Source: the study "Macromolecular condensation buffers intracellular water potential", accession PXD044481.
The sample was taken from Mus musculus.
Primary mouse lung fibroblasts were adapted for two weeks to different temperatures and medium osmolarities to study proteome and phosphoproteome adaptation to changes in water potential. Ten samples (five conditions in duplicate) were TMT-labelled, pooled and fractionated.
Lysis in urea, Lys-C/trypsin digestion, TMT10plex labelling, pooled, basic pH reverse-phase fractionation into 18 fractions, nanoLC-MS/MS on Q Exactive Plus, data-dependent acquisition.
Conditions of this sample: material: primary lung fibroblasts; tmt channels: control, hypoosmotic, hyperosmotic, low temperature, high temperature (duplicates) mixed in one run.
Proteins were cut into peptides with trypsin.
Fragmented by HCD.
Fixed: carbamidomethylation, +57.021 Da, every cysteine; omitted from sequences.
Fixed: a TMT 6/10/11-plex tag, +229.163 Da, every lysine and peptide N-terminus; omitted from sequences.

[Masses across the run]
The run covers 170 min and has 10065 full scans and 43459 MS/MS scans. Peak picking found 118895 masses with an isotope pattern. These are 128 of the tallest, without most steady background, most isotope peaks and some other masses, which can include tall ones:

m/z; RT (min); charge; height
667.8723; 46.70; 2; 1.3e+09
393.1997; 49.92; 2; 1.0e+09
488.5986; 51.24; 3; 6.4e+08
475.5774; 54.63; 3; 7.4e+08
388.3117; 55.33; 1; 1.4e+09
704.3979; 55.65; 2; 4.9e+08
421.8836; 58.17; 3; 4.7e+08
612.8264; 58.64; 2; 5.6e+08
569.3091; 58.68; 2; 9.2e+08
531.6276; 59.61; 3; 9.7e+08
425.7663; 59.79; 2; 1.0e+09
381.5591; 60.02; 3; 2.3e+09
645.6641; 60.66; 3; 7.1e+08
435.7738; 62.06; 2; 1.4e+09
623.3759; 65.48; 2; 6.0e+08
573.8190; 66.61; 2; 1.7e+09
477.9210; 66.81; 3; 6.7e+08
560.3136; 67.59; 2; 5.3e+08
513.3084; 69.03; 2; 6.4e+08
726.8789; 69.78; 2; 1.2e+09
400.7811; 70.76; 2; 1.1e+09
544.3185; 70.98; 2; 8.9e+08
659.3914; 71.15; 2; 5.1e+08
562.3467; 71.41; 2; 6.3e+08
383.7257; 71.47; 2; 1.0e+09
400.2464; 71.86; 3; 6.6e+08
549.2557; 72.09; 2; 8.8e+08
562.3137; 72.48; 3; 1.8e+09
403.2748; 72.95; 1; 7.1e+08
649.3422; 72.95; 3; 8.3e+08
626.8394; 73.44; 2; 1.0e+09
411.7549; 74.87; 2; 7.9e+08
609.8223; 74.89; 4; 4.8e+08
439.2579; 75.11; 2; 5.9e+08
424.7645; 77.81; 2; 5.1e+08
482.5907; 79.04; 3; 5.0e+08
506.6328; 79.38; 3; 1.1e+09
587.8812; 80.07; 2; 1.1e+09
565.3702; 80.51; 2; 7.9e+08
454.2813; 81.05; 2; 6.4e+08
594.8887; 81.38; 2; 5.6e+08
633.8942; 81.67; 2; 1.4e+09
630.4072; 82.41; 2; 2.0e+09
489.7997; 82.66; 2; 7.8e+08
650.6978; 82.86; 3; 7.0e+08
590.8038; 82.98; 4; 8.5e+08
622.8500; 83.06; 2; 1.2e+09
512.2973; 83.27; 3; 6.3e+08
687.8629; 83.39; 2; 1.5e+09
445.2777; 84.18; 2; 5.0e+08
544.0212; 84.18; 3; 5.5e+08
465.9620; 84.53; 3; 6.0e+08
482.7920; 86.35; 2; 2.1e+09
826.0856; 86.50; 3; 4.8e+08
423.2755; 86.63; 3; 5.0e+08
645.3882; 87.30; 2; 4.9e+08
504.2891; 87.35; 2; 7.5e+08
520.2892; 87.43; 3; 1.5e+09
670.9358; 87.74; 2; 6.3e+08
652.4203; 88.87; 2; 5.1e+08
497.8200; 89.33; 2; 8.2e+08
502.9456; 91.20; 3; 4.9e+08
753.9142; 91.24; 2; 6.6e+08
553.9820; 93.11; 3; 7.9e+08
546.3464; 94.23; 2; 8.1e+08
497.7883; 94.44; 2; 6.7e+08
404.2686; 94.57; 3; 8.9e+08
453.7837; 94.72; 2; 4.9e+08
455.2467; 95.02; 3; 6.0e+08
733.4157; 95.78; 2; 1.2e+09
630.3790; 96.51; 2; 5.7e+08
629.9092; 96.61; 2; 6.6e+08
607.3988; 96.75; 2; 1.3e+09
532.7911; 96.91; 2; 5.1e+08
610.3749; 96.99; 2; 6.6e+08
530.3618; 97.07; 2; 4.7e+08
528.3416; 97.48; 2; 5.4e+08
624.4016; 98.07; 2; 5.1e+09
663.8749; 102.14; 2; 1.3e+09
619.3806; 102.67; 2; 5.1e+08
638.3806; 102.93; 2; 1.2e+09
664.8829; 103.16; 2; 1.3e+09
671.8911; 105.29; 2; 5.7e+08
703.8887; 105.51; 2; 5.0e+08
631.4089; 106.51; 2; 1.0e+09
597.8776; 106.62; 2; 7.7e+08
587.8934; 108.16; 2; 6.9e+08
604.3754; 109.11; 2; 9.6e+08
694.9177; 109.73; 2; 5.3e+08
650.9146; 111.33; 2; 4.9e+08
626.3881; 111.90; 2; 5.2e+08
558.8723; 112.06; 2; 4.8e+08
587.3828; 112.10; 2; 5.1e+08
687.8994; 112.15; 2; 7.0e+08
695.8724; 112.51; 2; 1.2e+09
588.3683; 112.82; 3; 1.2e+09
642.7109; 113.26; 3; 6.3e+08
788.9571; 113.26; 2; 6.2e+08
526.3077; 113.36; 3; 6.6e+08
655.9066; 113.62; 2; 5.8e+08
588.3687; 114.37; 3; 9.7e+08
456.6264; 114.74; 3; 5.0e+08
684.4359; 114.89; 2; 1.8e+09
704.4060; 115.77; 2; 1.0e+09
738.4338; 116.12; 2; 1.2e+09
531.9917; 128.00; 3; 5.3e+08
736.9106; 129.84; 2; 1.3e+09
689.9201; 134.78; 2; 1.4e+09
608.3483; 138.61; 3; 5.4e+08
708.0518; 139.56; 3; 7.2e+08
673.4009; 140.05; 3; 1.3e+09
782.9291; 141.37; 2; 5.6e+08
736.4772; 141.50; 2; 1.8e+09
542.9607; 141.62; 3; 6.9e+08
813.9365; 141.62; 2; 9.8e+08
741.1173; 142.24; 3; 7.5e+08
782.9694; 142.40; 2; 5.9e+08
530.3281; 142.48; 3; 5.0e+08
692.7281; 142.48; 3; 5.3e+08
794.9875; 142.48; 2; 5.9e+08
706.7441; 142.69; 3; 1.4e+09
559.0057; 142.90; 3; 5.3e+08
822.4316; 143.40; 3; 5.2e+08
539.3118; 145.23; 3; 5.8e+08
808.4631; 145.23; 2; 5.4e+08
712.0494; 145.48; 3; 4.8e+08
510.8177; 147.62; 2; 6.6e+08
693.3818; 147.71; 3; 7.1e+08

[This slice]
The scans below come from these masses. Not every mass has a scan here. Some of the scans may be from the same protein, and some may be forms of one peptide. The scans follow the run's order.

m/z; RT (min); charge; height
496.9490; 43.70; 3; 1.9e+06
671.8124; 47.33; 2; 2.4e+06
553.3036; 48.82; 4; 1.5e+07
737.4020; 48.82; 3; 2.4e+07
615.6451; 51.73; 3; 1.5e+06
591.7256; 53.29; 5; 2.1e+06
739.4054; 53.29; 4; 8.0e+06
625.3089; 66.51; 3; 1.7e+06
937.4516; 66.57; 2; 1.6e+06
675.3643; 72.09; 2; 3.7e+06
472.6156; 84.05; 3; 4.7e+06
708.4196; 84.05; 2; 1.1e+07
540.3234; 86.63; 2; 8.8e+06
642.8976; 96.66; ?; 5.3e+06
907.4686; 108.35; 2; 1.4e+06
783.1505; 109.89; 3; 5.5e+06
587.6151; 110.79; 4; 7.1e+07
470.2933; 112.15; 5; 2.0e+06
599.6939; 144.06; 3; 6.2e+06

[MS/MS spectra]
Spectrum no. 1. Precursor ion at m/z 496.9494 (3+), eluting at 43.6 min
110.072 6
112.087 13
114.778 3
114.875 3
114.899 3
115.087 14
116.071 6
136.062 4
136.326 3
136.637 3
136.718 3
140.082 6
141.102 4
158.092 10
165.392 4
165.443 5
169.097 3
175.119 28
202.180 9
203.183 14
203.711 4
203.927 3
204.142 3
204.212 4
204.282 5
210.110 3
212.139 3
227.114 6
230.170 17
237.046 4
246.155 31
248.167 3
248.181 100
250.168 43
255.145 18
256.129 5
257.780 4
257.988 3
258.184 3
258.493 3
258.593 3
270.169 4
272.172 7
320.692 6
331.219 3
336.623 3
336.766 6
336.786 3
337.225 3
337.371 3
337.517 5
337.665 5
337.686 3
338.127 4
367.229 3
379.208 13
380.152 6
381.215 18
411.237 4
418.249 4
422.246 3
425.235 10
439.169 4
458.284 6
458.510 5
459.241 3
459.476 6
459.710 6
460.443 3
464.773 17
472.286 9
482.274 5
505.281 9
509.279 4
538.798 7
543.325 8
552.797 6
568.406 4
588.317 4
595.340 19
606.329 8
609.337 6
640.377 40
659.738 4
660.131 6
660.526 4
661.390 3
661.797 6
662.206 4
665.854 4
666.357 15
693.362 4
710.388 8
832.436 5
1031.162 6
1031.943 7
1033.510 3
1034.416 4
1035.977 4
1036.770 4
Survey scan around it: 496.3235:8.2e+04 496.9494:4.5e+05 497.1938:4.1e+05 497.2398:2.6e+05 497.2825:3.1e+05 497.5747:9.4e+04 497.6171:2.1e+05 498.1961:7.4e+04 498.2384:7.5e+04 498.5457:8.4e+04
Candidate: TSSTSRPASLPR (near certain, 99%)
Protein: Cytospin-A (Specc1l, Q2KN98)
Identified fragments:
175.119: y1
272.172: y2
472.286: y4
543.325: y5
640.377: y6
320.692: y6(2+)
331.219: b1
418.249: b2
505.281: b3
606.329: b4
693.362: b5
425.235: b6(2+)
509.279: b8(2+)
552.797: b9(2+)
609.337: b10(2+)
158.092: y1-NH3
255.145: y2-NH3
588.317: b4-H2O
832.436: b6-NH3
256.129: int PAS
112.087: immonium R-NH3
230.170: cleaved tag

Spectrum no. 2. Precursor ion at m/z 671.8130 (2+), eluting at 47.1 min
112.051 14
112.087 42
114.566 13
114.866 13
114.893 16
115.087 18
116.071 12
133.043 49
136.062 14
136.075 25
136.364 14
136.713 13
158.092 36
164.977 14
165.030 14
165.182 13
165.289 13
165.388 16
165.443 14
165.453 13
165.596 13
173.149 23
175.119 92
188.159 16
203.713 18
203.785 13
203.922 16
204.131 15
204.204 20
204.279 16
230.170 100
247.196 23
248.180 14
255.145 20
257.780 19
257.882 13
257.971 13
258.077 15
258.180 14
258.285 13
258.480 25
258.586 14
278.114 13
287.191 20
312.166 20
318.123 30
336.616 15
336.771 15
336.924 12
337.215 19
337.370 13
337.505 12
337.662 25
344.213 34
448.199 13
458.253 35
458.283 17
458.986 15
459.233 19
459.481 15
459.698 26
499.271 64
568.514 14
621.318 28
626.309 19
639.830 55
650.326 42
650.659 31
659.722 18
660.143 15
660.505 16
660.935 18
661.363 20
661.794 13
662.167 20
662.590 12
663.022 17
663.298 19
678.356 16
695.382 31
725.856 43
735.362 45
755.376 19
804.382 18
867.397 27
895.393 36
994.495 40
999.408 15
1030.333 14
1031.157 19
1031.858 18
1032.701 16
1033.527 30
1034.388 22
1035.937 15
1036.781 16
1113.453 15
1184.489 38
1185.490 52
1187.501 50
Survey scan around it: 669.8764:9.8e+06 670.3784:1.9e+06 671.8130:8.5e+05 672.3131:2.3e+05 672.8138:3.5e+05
Candidate: NNYNCICR (very likely, 95%)
Protein: Neurogenic locus notch homolog protein 2 (Notch2, O35516)
Identified fragments:
175.119: y1
999.408: y7
344.213: b1
458.253: b2
621.318: b3
735.362: b4
895.393: b5
158.092: y1-NH3
318.123: y2-NH3
867.397: a5
663.298: prec-NH3(2+)
112.087: immonium R-NH3
133.043: immonium C(cam)
136.075: immonium Y
230.170: cleaved tag

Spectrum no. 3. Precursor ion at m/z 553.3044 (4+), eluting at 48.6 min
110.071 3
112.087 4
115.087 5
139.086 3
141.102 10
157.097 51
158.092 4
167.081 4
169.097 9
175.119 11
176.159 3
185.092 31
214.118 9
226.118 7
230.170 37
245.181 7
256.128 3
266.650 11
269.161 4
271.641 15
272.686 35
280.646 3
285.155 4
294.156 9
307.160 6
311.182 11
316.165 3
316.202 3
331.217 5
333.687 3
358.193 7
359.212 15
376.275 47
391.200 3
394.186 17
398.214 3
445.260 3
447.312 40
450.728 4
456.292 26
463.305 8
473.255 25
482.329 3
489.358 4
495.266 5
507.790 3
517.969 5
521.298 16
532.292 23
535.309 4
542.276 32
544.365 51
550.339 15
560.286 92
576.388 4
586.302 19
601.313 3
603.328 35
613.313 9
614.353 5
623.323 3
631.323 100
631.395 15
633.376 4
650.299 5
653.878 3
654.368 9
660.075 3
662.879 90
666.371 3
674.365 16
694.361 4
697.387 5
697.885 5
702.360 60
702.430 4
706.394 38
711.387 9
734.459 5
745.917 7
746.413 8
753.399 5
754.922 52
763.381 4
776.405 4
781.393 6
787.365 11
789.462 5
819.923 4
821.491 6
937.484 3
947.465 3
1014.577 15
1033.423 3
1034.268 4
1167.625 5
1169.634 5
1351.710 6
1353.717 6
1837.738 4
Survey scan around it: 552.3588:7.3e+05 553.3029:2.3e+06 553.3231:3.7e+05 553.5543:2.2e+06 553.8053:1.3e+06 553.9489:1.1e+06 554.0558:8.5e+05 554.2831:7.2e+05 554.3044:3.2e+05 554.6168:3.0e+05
Candidate: ENSAAPSPGRPQSASPAK (near certain, 99%)
Protein: Paralemmin-1 (Palm, Q9Z0P4)
Identified fragments:
376.275: y1
447.312: y2
544.365: y3
272.686: y3(2+)
631.395: y4
316.202: y4(2+)
702.430: y5
789.462: y6
1014.577: y8
507.790: y8(2+)
614.353: y10(2+)
662.879: y11(2+)
706.394: y12(2+)
754.922: y13(2+)
359.212: b1
473.255: b2
560.286: b3
631.323: b4
702.360: b5
653.878: y11-H2O(2+)
654.368: y11-NH3(2+)
697.387: y12-H2O(2+)
697.885: y12-NH3(2+)
745.917: y13-H2O(2+)
746.413: y13-NH3(2+)
542.276: b3-H2O
613.313: b4-H2O
331.217: a1
445.260: a2
532.292: a3
603.328: a4
674.365: a5
141.102: int AP-CO
157.097: int PS-CO
167.081: int PS-H2O
169.097: int AP
185.092: int PS
226.118: int PQ
256.128: int APS
311.182: int PGR
398.214: int SPGR
495.266: int PSPGR
623.323: int PGRPQS
112.087: immonium R-NH3
230.170: cleaved tag

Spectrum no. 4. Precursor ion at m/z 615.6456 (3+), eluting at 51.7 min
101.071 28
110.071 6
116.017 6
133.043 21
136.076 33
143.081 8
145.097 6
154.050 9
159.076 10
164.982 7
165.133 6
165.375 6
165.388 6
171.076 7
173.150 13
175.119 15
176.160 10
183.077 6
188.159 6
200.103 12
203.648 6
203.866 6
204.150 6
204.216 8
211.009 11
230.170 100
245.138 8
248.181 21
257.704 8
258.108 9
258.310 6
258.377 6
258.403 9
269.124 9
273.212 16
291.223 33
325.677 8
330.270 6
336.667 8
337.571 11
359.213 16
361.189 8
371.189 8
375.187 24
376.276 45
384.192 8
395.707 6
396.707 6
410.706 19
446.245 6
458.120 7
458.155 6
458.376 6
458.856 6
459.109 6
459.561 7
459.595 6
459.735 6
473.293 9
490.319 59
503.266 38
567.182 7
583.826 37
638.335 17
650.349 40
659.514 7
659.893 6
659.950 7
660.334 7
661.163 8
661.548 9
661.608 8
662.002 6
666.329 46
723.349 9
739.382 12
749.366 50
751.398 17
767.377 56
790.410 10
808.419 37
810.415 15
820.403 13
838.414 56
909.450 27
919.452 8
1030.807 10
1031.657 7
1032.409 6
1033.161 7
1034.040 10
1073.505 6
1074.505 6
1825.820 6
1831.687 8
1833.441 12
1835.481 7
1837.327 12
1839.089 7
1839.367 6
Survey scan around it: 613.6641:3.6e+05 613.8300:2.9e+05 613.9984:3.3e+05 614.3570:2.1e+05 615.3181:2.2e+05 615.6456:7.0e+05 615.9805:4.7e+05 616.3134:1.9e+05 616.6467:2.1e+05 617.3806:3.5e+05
Candidate: ESGYTAAQGTCNK (near certain, 99%)
Protein: Protein Shroom3 (Shroom3, Q9QXN0)
Identified fragments:
376.276: y1
490.319: y2
650.349: y3
325.677: y3(2+)
751.398: y4
808.419: y5
359.213: b1
446.245: b2
503.266: b3
666.329: b4
767.377: b5
838.414: b6
909.450: b7
473.293: y2-NH3
790.410: y5-H2O
395.707: y5-H2O(2+)
919.452: y6-NH3
459.735: y6-H2O(2+)
749.366: b5-H2O
820.403: b6-H2O
638.335: a4
739.382: a5
810.415: a6
143.081: int AA
159.076: int GT
200.103: int AQ
101.071: immonium Q
133.043: immonium C(cam)
136.076: immonium Y
230.170: cleaved tag

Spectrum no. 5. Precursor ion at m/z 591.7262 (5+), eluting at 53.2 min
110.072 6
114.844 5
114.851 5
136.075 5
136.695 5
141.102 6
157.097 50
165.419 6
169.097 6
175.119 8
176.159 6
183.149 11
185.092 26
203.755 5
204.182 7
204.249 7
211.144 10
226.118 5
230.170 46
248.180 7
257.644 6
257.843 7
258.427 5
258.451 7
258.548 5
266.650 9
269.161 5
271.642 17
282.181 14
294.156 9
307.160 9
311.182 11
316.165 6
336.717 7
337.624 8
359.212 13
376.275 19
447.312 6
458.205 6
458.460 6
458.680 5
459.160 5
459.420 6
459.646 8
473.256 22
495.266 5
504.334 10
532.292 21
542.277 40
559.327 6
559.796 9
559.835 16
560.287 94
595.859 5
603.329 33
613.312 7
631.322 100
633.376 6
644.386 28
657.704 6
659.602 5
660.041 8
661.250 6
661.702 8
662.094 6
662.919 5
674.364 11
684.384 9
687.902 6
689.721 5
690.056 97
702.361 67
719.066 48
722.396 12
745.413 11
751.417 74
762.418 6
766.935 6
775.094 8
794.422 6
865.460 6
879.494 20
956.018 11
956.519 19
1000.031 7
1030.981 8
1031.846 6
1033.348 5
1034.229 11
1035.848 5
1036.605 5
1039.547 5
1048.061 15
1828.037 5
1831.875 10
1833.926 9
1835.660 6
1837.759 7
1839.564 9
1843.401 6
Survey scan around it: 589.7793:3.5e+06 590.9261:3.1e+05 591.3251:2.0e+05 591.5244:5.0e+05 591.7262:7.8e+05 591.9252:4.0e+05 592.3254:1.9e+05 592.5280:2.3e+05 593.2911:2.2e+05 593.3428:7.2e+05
Candidate: ENSAAPSPGRPQSASPAKEEQK selected as M+1 (near certain, 99%)
Protein: Paralemmin-1 (Palm, Q9Z0P4)
Identified fragments:
376.275: y1
504.334: y2
633.376: y3
762.418: y4
595.859: y6(2+)
644.386: y7(2+)
687.902: y8(2+)
766.935: y10(2+)
879.494: y12(2+)
657.704: y14(3+)
690.056: y15(3+)
719.066: y16(3+)
751.417: y17(3+)
775.094: y18(3+)
359.212: b1
473.256: b2
560.287: b3
631.322: b4
702.361: b5
542.277: b3-H2O
613.312: b4-H2O
532.292: a3
603.329: a4
674.364: a5
141.102: int AP-CO
157.097: int PS-CO
169.097: int AP
185.092: int PS
226.118: int PQ
311.182: int PGR
495.266: int PSPGR
230.170: cleaved tag

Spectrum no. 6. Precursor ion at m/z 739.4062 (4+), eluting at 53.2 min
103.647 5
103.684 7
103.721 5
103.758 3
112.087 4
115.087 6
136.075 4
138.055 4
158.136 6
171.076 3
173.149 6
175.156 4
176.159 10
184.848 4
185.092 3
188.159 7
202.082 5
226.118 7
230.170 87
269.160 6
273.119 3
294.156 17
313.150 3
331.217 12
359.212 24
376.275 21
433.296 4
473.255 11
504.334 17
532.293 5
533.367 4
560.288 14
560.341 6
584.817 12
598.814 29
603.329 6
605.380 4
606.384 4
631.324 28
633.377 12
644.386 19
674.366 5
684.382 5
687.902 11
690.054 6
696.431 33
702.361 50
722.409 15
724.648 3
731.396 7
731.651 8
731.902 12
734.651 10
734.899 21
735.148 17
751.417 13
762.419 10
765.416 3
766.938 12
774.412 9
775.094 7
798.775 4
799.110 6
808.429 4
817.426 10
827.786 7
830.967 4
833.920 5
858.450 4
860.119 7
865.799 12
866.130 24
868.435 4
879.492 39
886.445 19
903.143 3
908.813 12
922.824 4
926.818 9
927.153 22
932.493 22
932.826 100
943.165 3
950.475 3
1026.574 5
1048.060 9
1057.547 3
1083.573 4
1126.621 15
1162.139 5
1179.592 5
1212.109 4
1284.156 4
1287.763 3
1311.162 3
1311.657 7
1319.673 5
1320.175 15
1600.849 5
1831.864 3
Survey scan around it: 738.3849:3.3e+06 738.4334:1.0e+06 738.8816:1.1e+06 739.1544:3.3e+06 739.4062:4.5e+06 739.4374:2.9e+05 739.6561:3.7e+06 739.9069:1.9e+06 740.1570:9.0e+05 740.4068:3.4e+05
Candidate: ENSAAPSPGRPQSASPAKEEQK selected as M+1 (near certain, 99%)
Protein: Paralemmin-1 (Palm, Q9Z0P4)
Identified fragments:
376.275: y1
504.334: y2
633.377: y3
762.419: y4
560.341: y5(2+)
1287.763: y7
644.386: y7(2+)
687.902: y8(2+)
766.938: y10(2+)
830.967: y11(2+)
879.492: y12(2+)
690.054: y15(3+)
1126.621: y17(2+)
751.417: y17(3+)
1162.139: y18(2+)
775.094: y18(3+)
798.775: y19(3+)
827.786: y20(3+)
865.799: y21(3+)
359.212: b1
473.255: b2
560.288: b3
631.324: b4
702.361: b5
886.445: b7
598.814: b10(2+)
833.920: b15(2+)
731.396: b18(3+)
774.412: b19(3+)
817.426: b20(3+)
860.119: b21(3+)
868.435: b7-H2O
1179.592: b10-NH3
331.217: a1
532.293: a3
603.329: a4
674.366: a5
858.450: a7
734.651: prec-H2O(4+)
734.899: prec-NH3(4+)
185.092: int PS
202.082: int NS
226.118: int PQ
273.119: int NSA
313.150: int PQS
112.087: immonium R-NH3
230.170: cleaved tag
735.148: prec-NH3(4+) iso1
799.110: y19(3+) iso1
866.130: y21(3+) iso1

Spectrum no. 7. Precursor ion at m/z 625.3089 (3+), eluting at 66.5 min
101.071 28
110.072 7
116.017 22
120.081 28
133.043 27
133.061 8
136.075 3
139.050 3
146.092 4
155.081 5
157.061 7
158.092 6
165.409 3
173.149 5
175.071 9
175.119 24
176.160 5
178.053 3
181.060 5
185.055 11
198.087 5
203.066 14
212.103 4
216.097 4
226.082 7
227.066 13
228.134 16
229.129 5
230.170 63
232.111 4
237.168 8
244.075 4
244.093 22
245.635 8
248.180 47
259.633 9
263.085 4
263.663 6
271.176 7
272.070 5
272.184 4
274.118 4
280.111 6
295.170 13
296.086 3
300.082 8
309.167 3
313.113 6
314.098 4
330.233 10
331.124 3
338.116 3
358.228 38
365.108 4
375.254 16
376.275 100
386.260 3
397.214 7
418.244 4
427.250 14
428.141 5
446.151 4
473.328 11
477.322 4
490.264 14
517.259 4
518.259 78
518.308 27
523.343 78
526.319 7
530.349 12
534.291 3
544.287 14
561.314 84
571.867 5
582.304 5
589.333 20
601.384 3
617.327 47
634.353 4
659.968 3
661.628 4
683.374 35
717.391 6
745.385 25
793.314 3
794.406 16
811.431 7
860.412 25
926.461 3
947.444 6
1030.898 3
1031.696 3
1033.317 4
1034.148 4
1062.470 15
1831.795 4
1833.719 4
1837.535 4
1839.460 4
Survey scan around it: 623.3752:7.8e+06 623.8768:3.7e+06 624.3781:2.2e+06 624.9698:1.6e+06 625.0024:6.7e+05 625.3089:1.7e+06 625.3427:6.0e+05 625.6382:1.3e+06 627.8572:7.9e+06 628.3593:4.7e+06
Candidate: QCVQDSDQCFK selected as M+1 (very likely, 90%)
Protein: Neurogenic locus notch homolog protein 2 (Notch2, O35516)
Identified fragments:
376.275: y1
523.343: y2
683.374: y3
811.431: y4
926.461: y5
358.228: b1
518.259: b2
617.327: b3
745.385: b4
860.412: b5
947.444: b6
1062.470: b7
794.406: y4-NH3
330.233: a1
490.264: a2
589.333: a3
717.391: a4
175.071: int DS-CO
185.055: int DS-H2O
203.066: int DS
216.097: int QD-CO
228.134: int VQ
244.093: int QD
313.113: int QDS-H2O
331.124: int QDS
446.151: int QDSD
101.071: immonium Q
120.081: immonium F
133.043: immonium C(cam)
230.170: cleaved tag

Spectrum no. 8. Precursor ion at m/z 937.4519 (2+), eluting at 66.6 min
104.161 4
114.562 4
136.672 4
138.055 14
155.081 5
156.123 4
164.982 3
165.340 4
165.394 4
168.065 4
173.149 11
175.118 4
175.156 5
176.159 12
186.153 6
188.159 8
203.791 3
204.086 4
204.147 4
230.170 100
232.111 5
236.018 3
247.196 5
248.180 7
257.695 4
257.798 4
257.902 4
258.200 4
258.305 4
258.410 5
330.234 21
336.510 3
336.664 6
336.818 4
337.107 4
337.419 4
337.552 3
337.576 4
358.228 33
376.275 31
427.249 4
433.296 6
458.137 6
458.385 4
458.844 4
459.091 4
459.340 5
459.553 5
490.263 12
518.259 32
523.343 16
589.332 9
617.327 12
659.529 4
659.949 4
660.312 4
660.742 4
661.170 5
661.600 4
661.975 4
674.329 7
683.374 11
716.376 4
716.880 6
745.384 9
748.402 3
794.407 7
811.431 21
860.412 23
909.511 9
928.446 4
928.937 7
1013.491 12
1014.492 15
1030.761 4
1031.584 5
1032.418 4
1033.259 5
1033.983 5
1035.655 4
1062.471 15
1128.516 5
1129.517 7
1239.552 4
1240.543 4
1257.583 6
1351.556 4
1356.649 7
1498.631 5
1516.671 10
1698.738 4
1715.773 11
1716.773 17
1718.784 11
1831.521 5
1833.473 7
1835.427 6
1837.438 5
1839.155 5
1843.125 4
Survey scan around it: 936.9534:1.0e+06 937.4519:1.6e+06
Candidate: QCVQDSDQCFK selected as M+1 (near certain, 99%)
Protein: Neurogenic locus notch homolog protein 2 (Notch2, O35516)
Identified fragments:
376.275: y1
523.343: y2
683.374: y3
811.431: y4
1013.491: y6
1128.516: y7
358.228: b1
518.259: b2
617.327: b3
745.384: b4
860.412: b5
1062.471: b7
794.407: y4-NH3
1239.552: y8-NH3
330.234: a1
490.263: a2
589.332: a3
928.446: prec-NH3(2+)
230.170: cleaved tag
1014.492: y6 iso1
1129.517: y7 iso1

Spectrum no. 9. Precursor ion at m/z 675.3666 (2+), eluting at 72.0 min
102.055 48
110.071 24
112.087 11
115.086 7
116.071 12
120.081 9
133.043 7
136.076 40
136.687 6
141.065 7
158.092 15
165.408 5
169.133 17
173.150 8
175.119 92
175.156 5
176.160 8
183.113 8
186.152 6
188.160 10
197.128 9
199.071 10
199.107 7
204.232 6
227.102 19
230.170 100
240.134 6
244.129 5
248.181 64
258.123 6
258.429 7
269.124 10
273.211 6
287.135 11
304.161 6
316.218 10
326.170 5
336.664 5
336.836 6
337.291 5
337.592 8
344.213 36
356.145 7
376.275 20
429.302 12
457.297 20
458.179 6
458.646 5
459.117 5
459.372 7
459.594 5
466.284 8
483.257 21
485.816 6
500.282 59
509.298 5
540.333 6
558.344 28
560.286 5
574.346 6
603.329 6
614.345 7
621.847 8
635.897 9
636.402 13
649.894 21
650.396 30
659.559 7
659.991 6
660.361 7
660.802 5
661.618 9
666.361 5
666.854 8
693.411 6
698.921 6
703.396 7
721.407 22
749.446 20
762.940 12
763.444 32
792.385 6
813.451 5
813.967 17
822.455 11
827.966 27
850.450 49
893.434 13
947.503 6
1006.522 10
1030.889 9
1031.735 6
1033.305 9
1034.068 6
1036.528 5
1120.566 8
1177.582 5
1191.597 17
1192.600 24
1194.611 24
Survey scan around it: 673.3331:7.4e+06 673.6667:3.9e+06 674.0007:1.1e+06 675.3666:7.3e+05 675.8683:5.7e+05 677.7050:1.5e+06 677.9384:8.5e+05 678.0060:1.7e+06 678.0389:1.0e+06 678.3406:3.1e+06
Candidate: NLTYEPVER (near certain, 99%)
Protein: Protein Shroom3 (Shroom3, Q9QXN0)
Identified fragments:
175.119: y1
304.161: y2
500.282: y4
792.385: y6
893.434: y7
1006.522: y8
344.213: b1
457.297: b2
558.344: b3
721.407: b4
850.450: b5
947.503: b6
158.092: y1-NH3
287.135: y2-NH3
483.257: y4-NH3
540.333: b3-H2O
703.396: b4-H2O
316.218: a1
429.302: a2
693.411: a4
822.455: a5
666.361: prec-H2O(2+)
666.854: prec-NH3(2+)
326.170: int EPV
102.055: immonium E
112.087: immonium R-NH3
136.076: immonium Y
230.170: cleaved tag

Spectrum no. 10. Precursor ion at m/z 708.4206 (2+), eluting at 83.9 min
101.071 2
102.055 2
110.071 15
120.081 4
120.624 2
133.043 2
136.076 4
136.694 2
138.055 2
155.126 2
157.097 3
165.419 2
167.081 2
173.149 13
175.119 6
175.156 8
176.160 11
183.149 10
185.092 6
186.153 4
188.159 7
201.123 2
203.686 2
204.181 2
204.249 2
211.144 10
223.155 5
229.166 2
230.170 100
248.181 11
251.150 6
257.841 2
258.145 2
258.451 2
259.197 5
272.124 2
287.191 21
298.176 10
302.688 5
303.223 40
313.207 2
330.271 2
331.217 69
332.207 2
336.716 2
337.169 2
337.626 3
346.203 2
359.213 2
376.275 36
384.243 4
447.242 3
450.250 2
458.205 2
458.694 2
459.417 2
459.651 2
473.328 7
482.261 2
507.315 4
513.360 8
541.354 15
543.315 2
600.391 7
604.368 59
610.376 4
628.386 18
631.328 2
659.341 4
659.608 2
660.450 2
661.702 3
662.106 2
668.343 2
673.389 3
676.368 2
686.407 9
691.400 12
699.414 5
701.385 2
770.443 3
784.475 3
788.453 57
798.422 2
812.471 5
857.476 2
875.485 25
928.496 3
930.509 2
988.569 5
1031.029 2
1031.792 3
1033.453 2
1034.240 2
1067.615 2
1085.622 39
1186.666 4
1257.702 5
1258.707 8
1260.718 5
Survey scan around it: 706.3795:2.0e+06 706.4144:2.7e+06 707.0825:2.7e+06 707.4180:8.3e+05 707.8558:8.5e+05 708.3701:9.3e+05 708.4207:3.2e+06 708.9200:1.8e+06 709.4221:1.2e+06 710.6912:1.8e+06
Candidate: TPLSPSPMK (near certain, 99%)
Protein: Cytospin-A (Specc1l, Q2KN98)
Identified fragments:
376.275: y1
507.315: y2
604.368: y3
691.400: y4
346.203: y4(2+)
788.453: y5
875.485: y6
988.569: y7
1085.622: y8
543.315: y8(2+)
331.217: b1
541.354: b3
628.386: b4
812.471: b6
673.389: y4-H2O
770.443: y5-H2O
857.476: y6-H2O
1067.615: y8-H2O
610.376: b4-H2O
303.223: a1
513.360: a3
600.391: a4
784.475: a6
699.414: prec-H2O(2+)
157.097: int SP-CO
167.081: int SP-H2O
183.149: int PL-CO
185.092: int SP
201.123: int LS
211.144: int PL
272.124: int SPS
298.176: int PLS
482.261: int PLSPS
230.170: cleaved tag

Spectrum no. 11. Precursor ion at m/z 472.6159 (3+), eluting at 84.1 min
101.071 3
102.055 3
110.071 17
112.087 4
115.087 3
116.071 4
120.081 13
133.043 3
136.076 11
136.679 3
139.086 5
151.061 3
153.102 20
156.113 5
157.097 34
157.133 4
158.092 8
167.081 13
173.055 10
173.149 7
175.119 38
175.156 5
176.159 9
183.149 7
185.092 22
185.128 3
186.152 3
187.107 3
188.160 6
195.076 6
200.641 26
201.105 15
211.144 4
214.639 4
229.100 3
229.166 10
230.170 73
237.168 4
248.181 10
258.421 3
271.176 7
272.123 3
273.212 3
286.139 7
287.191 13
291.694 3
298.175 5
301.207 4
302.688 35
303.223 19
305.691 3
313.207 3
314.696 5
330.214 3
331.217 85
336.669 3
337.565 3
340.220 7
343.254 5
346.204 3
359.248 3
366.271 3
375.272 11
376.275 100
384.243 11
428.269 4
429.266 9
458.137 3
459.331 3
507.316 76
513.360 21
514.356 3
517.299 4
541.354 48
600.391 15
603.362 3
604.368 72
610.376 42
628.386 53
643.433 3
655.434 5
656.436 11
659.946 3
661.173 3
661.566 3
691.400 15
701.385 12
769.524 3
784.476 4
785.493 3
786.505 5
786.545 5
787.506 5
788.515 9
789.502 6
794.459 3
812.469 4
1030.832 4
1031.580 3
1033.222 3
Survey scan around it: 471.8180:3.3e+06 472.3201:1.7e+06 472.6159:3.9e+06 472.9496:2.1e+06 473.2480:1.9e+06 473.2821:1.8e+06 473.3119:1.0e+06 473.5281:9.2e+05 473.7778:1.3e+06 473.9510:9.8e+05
The same neutral mass as scan 10, at another charge and at about the same time. The peaks in common include that scan's b3, b4, b6, y1, y2, y3, y4 and y4(2+).
Candidate: TPLSPSPMK (near certain, 99%)
Protein: Cytospin-A (Specc1l, Q2KN98)
Identified fragments:
376.275: y1
507.316: y2
604.368: y3
302.688: y3(2+)
691.400: y4
346.204: y4(2+)
331.217: b1
428.269: b2
541.354: b3
628.386: b4
812.469: b6
359.248: y1-NH3
610.376: b4-H2O
794.459: b6-H2O
303.223: a1
513.360: a3
600.391: a4
784.476: a6
157.097: int SP-CO
167.081: int SP-H2O
183.149: int PL-CO
185.092: int SP
201.105: int PM-CO
211.144: int PL
229.100: int PM
272.123: int SPS
298.175: int PLS
230.170: cleaved tag

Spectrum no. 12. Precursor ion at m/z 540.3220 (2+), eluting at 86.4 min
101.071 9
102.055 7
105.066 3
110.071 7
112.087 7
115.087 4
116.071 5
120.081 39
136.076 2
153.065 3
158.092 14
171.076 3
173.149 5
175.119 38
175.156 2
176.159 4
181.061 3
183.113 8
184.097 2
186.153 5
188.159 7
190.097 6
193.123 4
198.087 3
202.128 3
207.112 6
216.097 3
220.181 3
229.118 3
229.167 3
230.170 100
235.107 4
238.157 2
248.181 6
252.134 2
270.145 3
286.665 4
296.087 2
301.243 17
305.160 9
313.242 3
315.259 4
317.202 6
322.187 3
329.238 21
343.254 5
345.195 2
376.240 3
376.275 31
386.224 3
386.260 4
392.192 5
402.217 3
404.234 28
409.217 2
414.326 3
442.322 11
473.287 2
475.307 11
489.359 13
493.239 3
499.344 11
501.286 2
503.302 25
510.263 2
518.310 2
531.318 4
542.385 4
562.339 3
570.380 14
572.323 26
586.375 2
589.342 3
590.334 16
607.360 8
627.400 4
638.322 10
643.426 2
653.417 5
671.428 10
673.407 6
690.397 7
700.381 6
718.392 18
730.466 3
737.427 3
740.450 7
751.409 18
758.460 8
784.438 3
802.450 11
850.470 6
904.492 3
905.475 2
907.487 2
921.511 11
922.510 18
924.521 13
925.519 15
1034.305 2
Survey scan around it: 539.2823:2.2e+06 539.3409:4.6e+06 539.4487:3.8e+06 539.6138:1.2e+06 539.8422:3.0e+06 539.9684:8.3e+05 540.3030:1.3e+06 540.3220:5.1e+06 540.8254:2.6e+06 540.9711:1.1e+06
Candidate: VLGATSFR (near certain, 99%)
Protein: Protein Shroom3 (Shroom3, Q9QXN0)
Identified fragments:
175.119: y1
322.187: y2
409.217: y3
510.263: y4
638.322: y6
751.409: y7
329.238: b1
442.322: b2
499.344: b3
570.380: b4
671.428: b5
758.460: b6
158.092: y1-NH3
305.160: y2-NH3
392.192: y3-NH3
493.239: y4-NH3
653.417: b5-H2O
740.450: b6-H2O
301.243: a1
414.326: a2
542.385: a4
730.466: a6
531.318: prec-H2O(2+)
112.087: immonium R-NH3
120.081: immonium F
230.170: cleaved tag

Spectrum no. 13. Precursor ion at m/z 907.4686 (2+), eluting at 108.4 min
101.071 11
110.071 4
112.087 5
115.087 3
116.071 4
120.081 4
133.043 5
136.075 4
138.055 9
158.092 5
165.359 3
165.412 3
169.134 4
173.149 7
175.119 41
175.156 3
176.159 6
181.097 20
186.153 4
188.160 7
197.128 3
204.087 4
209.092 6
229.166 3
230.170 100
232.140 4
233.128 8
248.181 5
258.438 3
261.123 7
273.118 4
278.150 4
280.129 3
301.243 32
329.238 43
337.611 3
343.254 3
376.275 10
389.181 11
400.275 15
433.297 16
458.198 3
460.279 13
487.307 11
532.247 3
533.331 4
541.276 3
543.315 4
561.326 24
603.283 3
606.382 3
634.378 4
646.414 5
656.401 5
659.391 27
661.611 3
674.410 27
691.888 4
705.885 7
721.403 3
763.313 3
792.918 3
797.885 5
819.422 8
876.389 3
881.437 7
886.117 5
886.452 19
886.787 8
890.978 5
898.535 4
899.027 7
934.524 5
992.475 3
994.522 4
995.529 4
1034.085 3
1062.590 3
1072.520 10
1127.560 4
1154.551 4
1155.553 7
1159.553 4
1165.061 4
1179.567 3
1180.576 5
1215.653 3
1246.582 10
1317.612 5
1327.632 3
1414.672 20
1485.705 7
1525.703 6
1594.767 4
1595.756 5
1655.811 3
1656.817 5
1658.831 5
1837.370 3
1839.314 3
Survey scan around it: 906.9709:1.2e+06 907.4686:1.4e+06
Candidate: VASFSCLCPEGK selected as M+1 (very likely, 90%)
Protein: Neurogenic locus notch homolog protein 2 (Notch2, O35516)
Identified fragments:
376.275: y1
433.297: y2
659.391: y4
819.422: y5
1179.567: y8
329.238: b1
400.275: b2
487.307: b3
634.378: b4
721.403: b5
881.437: b6
994.522: b7
1154.551: b8
301.243: a1
606.382: a4
120.081: immonium F
133.043: immonium C(cam)
230.170: cleaved tag
995.529: b7 iso1
1155.553: b8 iso1
1180.576: y8 iso1

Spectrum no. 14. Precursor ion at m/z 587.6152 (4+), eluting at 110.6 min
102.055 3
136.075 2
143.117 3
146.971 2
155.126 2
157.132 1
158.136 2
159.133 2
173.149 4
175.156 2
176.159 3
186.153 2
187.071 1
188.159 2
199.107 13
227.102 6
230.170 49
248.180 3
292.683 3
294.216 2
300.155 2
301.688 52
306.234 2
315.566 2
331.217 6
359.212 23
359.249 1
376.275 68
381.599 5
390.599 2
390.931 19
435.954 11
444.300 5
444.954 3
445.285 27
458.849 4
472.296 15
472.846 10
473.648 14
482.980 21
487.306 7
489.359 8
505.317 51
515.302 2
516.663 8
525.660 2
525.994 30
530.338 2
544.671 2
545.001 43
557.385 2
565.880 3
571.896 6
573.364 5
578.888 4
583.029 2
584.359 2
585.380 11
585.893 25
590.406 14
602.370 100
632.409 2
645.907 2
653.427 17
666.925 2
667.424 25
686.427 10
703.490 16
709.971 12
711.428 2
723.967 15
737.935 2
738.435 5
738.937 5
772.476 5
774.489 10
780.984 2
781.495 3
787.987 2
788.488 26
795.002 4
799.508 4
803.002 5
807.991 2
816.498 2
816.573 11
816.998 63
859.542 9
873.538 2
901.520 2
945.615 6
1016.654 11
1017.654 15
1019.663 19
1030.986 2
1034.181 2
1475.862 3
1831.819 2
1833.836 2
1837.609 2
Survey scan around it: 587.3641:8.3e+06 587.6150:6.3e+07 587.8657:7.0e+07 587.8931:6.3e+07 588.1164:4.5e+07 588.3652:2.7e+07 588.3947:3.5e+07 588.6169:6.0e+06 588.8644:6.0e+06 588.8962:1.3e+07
Candidate: KKPEYLEGLPEK (near certain, 99%)
Protein: Glutathione S-transferase Mu 2 (Gstm2, P15626)
Identified fragments:
376.275: y1
505.317: y2
602.370: y3
301.688: y3(2+)
772.476: y5
901.520: y6
294.216: b1(2+)
472.846: b2(2+)
315.566: b2(3+)
585.893: b4(2+)
390.931: b4(3+)
667.424: b5(2+)
445.285: b5(3+)
723.967: b6(2+)
482.980: b6(3+)
788.488: b7(2+)
525.994: b7(3+)
816.998: b8(2+)
545.001: b8(3+)
873.538: b9(2+)
359.249: y1-NH3
487.306: y2-H2O
584.359: y3-H2O
292.683: y3-H2O(2+)
807.991: b8-H2O(2+)
187.071: int EG
199.107: int PE-CO
227.102: int PE
300.155: int LEG
102.055: immonium E
136.075: immonium Y
230.170: cleaved tag

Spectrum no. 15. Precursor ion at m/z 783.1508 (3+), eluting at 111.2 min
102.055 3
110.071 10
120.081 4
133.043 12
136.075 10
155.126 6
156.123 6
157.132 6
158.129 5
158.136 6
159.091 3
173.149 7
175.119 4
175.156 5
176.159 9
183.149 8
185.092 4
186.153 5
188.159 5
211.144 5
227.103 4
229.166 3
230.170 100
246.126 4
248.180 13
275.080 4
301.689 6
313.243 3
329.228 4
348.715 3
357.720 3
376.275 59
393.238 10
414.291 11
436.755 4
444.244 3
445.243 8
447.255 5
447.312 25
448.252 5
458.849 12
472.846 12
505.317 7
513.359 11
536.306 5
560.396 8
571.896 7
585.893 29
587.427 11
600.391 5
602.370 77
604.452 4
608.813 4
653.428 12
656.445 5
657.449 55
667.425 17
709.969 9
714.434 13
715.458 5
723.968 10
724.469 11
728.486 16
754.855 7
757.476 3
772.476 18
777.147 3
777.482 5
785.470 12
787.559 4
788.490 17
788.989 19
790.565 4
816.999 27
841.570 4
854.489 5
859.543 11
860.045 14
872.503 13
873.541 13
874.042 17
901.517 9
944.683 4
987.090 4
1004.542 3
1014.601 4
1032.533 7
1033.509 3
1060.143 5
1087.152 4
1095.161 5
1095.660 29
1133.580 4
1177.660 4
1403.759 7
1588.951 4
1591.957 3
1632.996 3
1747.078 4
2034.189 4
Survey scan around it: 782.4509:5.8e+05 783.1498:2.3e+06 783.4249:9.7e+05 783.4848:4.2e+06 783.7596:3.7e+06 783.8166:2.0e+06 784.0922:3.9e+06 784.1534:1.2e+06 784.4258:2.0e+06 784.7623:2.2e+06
Same neutral mass as scan 14, in a different charge state. Recurring here: scan 14's b8(2+), b9(2+), y1, y2, y3, y3(2+), y5 and y6.
Candidate: KKPEYLEGLPEK (near certain, 99%)
Protein: Glutathione S-transferase Mu 2 (Gstm2, P15626)
Identified fragments:
376.275: y1
505.317: y2
602.370: y3
301.689: y3(2+)
715.458: y4
772.476: y5
901.517: y6
1014.601: y7
1177.660: y8
1403.759: y10
587.427: b1
944.683: b2
472.846: b2(2+)
585.893: b4(2+)
667.425: b5(2+)
723.968: b6(2+)
788.490: b7(2+)
1632.996: b8
816.999: b8(2+)
873.541: b9(2+)
872.503: y11-NH3(2+)
777.147: prec-H2O(3+)
777.482: prec-NH3(3+)
102.055: immonium E
136.075: immonium Y
230.170: cleaved tag
724.469: b6(2+) iso1
788.989: b7(2+) iso1
874.042: b9(2+) iso1

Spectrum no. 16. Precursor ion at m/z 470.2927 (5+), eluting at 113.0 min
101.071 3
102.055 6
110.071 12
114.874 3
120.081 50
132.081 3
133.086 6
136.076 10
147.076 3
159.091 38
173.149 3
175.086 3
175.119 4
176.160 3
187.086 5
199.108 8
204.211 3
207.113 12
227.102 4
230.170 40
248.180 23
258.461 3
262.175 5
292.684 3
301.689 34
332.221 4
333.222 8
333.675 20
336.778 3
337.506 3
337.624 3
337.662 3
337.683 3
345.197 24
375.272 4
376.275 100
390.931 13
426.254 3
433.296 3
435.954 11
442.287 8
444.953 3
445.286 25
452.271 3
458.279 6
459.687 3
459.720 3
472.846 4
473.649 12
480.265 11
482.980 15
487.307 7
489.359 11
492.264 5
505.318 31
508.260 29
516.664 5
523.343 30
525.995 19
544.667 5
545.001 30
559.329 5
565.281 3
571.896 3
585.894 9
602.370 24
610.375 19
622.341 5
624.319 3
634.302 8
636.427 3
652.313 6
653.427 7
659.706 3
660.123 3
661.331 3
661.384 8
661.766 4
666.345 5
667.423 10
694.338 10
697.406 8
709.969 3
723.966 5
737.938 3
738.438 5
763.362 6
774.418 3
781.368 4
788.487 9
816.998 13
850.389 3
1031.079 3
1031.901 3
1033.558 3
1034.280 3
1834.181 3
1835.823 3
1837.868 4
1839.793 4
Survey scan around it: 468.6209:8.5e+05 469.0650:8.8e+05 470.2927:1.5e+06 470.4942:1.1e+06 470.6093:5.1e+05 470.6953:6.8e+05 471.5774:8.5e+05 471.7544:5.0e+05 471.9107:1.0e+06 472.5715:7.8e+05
The same neutral mass as scan 15, in a different charge state, but 2 min later. Recurring here: scan 15's b5(2+), b6(2+), b7(2+), b8(2+), y1, y2, y3 and y3(2+).
Candidate: KKPEYLEGLPEK (near certain, 99%)
Protein: Glutathione S-transferase Mu 2 (Gstm2, P15626)
Identified fragments:
376.275: y1
505.318: y2
602.370: y3
301.689: y3(2+)
472.846: b2(2+)
585.894: b4(2+)
390.931: b4(3+)
667.423: b5(2+)
445.286: b5(3+)
723.966: b6(2+)
482.980: b6(3+)
788.487: b7(2+)
525.995: b7(3+)
816.998: b8(2+)
545.001: b8(3+)
487.307: y2-H2O
292.684: y3-H2O(2+)
102.055: immonium E
136.076: immonium Y
230.170: cleaved tag

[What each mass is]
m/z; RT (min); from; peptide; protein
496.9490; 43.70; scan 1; TSSTSRPASLPR; Specc1l
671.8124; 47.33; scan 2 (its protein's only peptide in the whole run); NNYNCICR; Notch2 (rests on one peptide)
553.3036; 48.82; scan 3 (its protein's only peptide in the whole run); ENSAAPSPGRPQSASPAK; Palm (rests on one peptide)
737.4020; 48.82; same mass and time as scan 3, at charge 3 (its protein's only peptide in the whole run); ENSAAPSPGRPQSASPAK; Palm (rests on one peptide)
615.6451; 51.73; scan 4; ESGYTAAQGTCNK; Shroom3
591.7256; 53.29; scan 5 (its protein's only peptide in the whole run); ENSAAPSPGRPQSASPAKEEQK selected as M+1; Palm (rests on one peptide)
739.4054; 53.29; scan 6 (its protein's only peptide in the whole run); ENSAAPSPGRPQSASPAKEEQK selected as M+1; Palm (rests on one peptide)
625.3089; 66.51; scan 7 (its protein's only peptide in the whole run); QCVQDSDQCFK selected as M+1; Notch2 (rests on one peptide)
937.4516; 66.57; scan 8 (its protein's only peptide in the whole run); QCVQDSDQCFK selected as M+1; Notch2 (rests on one peptide)
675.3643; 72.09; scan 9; NLTYEPVER; Shroom3
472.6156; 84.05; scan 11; TPLSPSPMK; Specc1l
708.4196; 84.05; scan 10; TPLSPSPMK; Specc1l
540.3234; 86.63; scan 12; VLGATSFR; Shroom3
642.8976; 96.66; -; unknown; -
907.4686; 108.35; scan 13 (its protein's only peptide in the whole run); VASFSCLCPEGK selected as M+1; Notch2 (rests on one peptide)
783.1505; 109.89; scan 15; KKPEYLEGLPEK; Gstm2
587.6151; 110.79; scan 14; KKPEYLEGLPEK; Gstm2
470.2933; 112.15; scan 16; KKPEYLEGLPEK; Gstm2
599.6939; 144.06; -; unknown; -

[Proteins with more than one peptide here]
- Scans 1, 10 and 11: 2 peptides of Cytospin-A (Specc1l, Q2KN98). These scans cover residues 866-874 and 921-932 of its 1118 residues.
- Scans 2, 7, 8 and 13: 3 peptides of Neurogenic locus notch homolog protein 2 (Notch2, O35516). These scans cover residues 357-368, 1286-1293 and 1633-1643 of its 2473 residues.
- Scans 3, 5 and 6: 2 peptides of Paralemmin-1 (Palm, Q9Z0P4). These scans cover residues 110-131 of its 383 residues.
- Scans 4, 9 and 12: 3 peptides of Protein Shroom3 (Shroom3, Q9QXN0). These scans cover residues 498-510, 934-941 and 1629-1637 of its 1986 residues.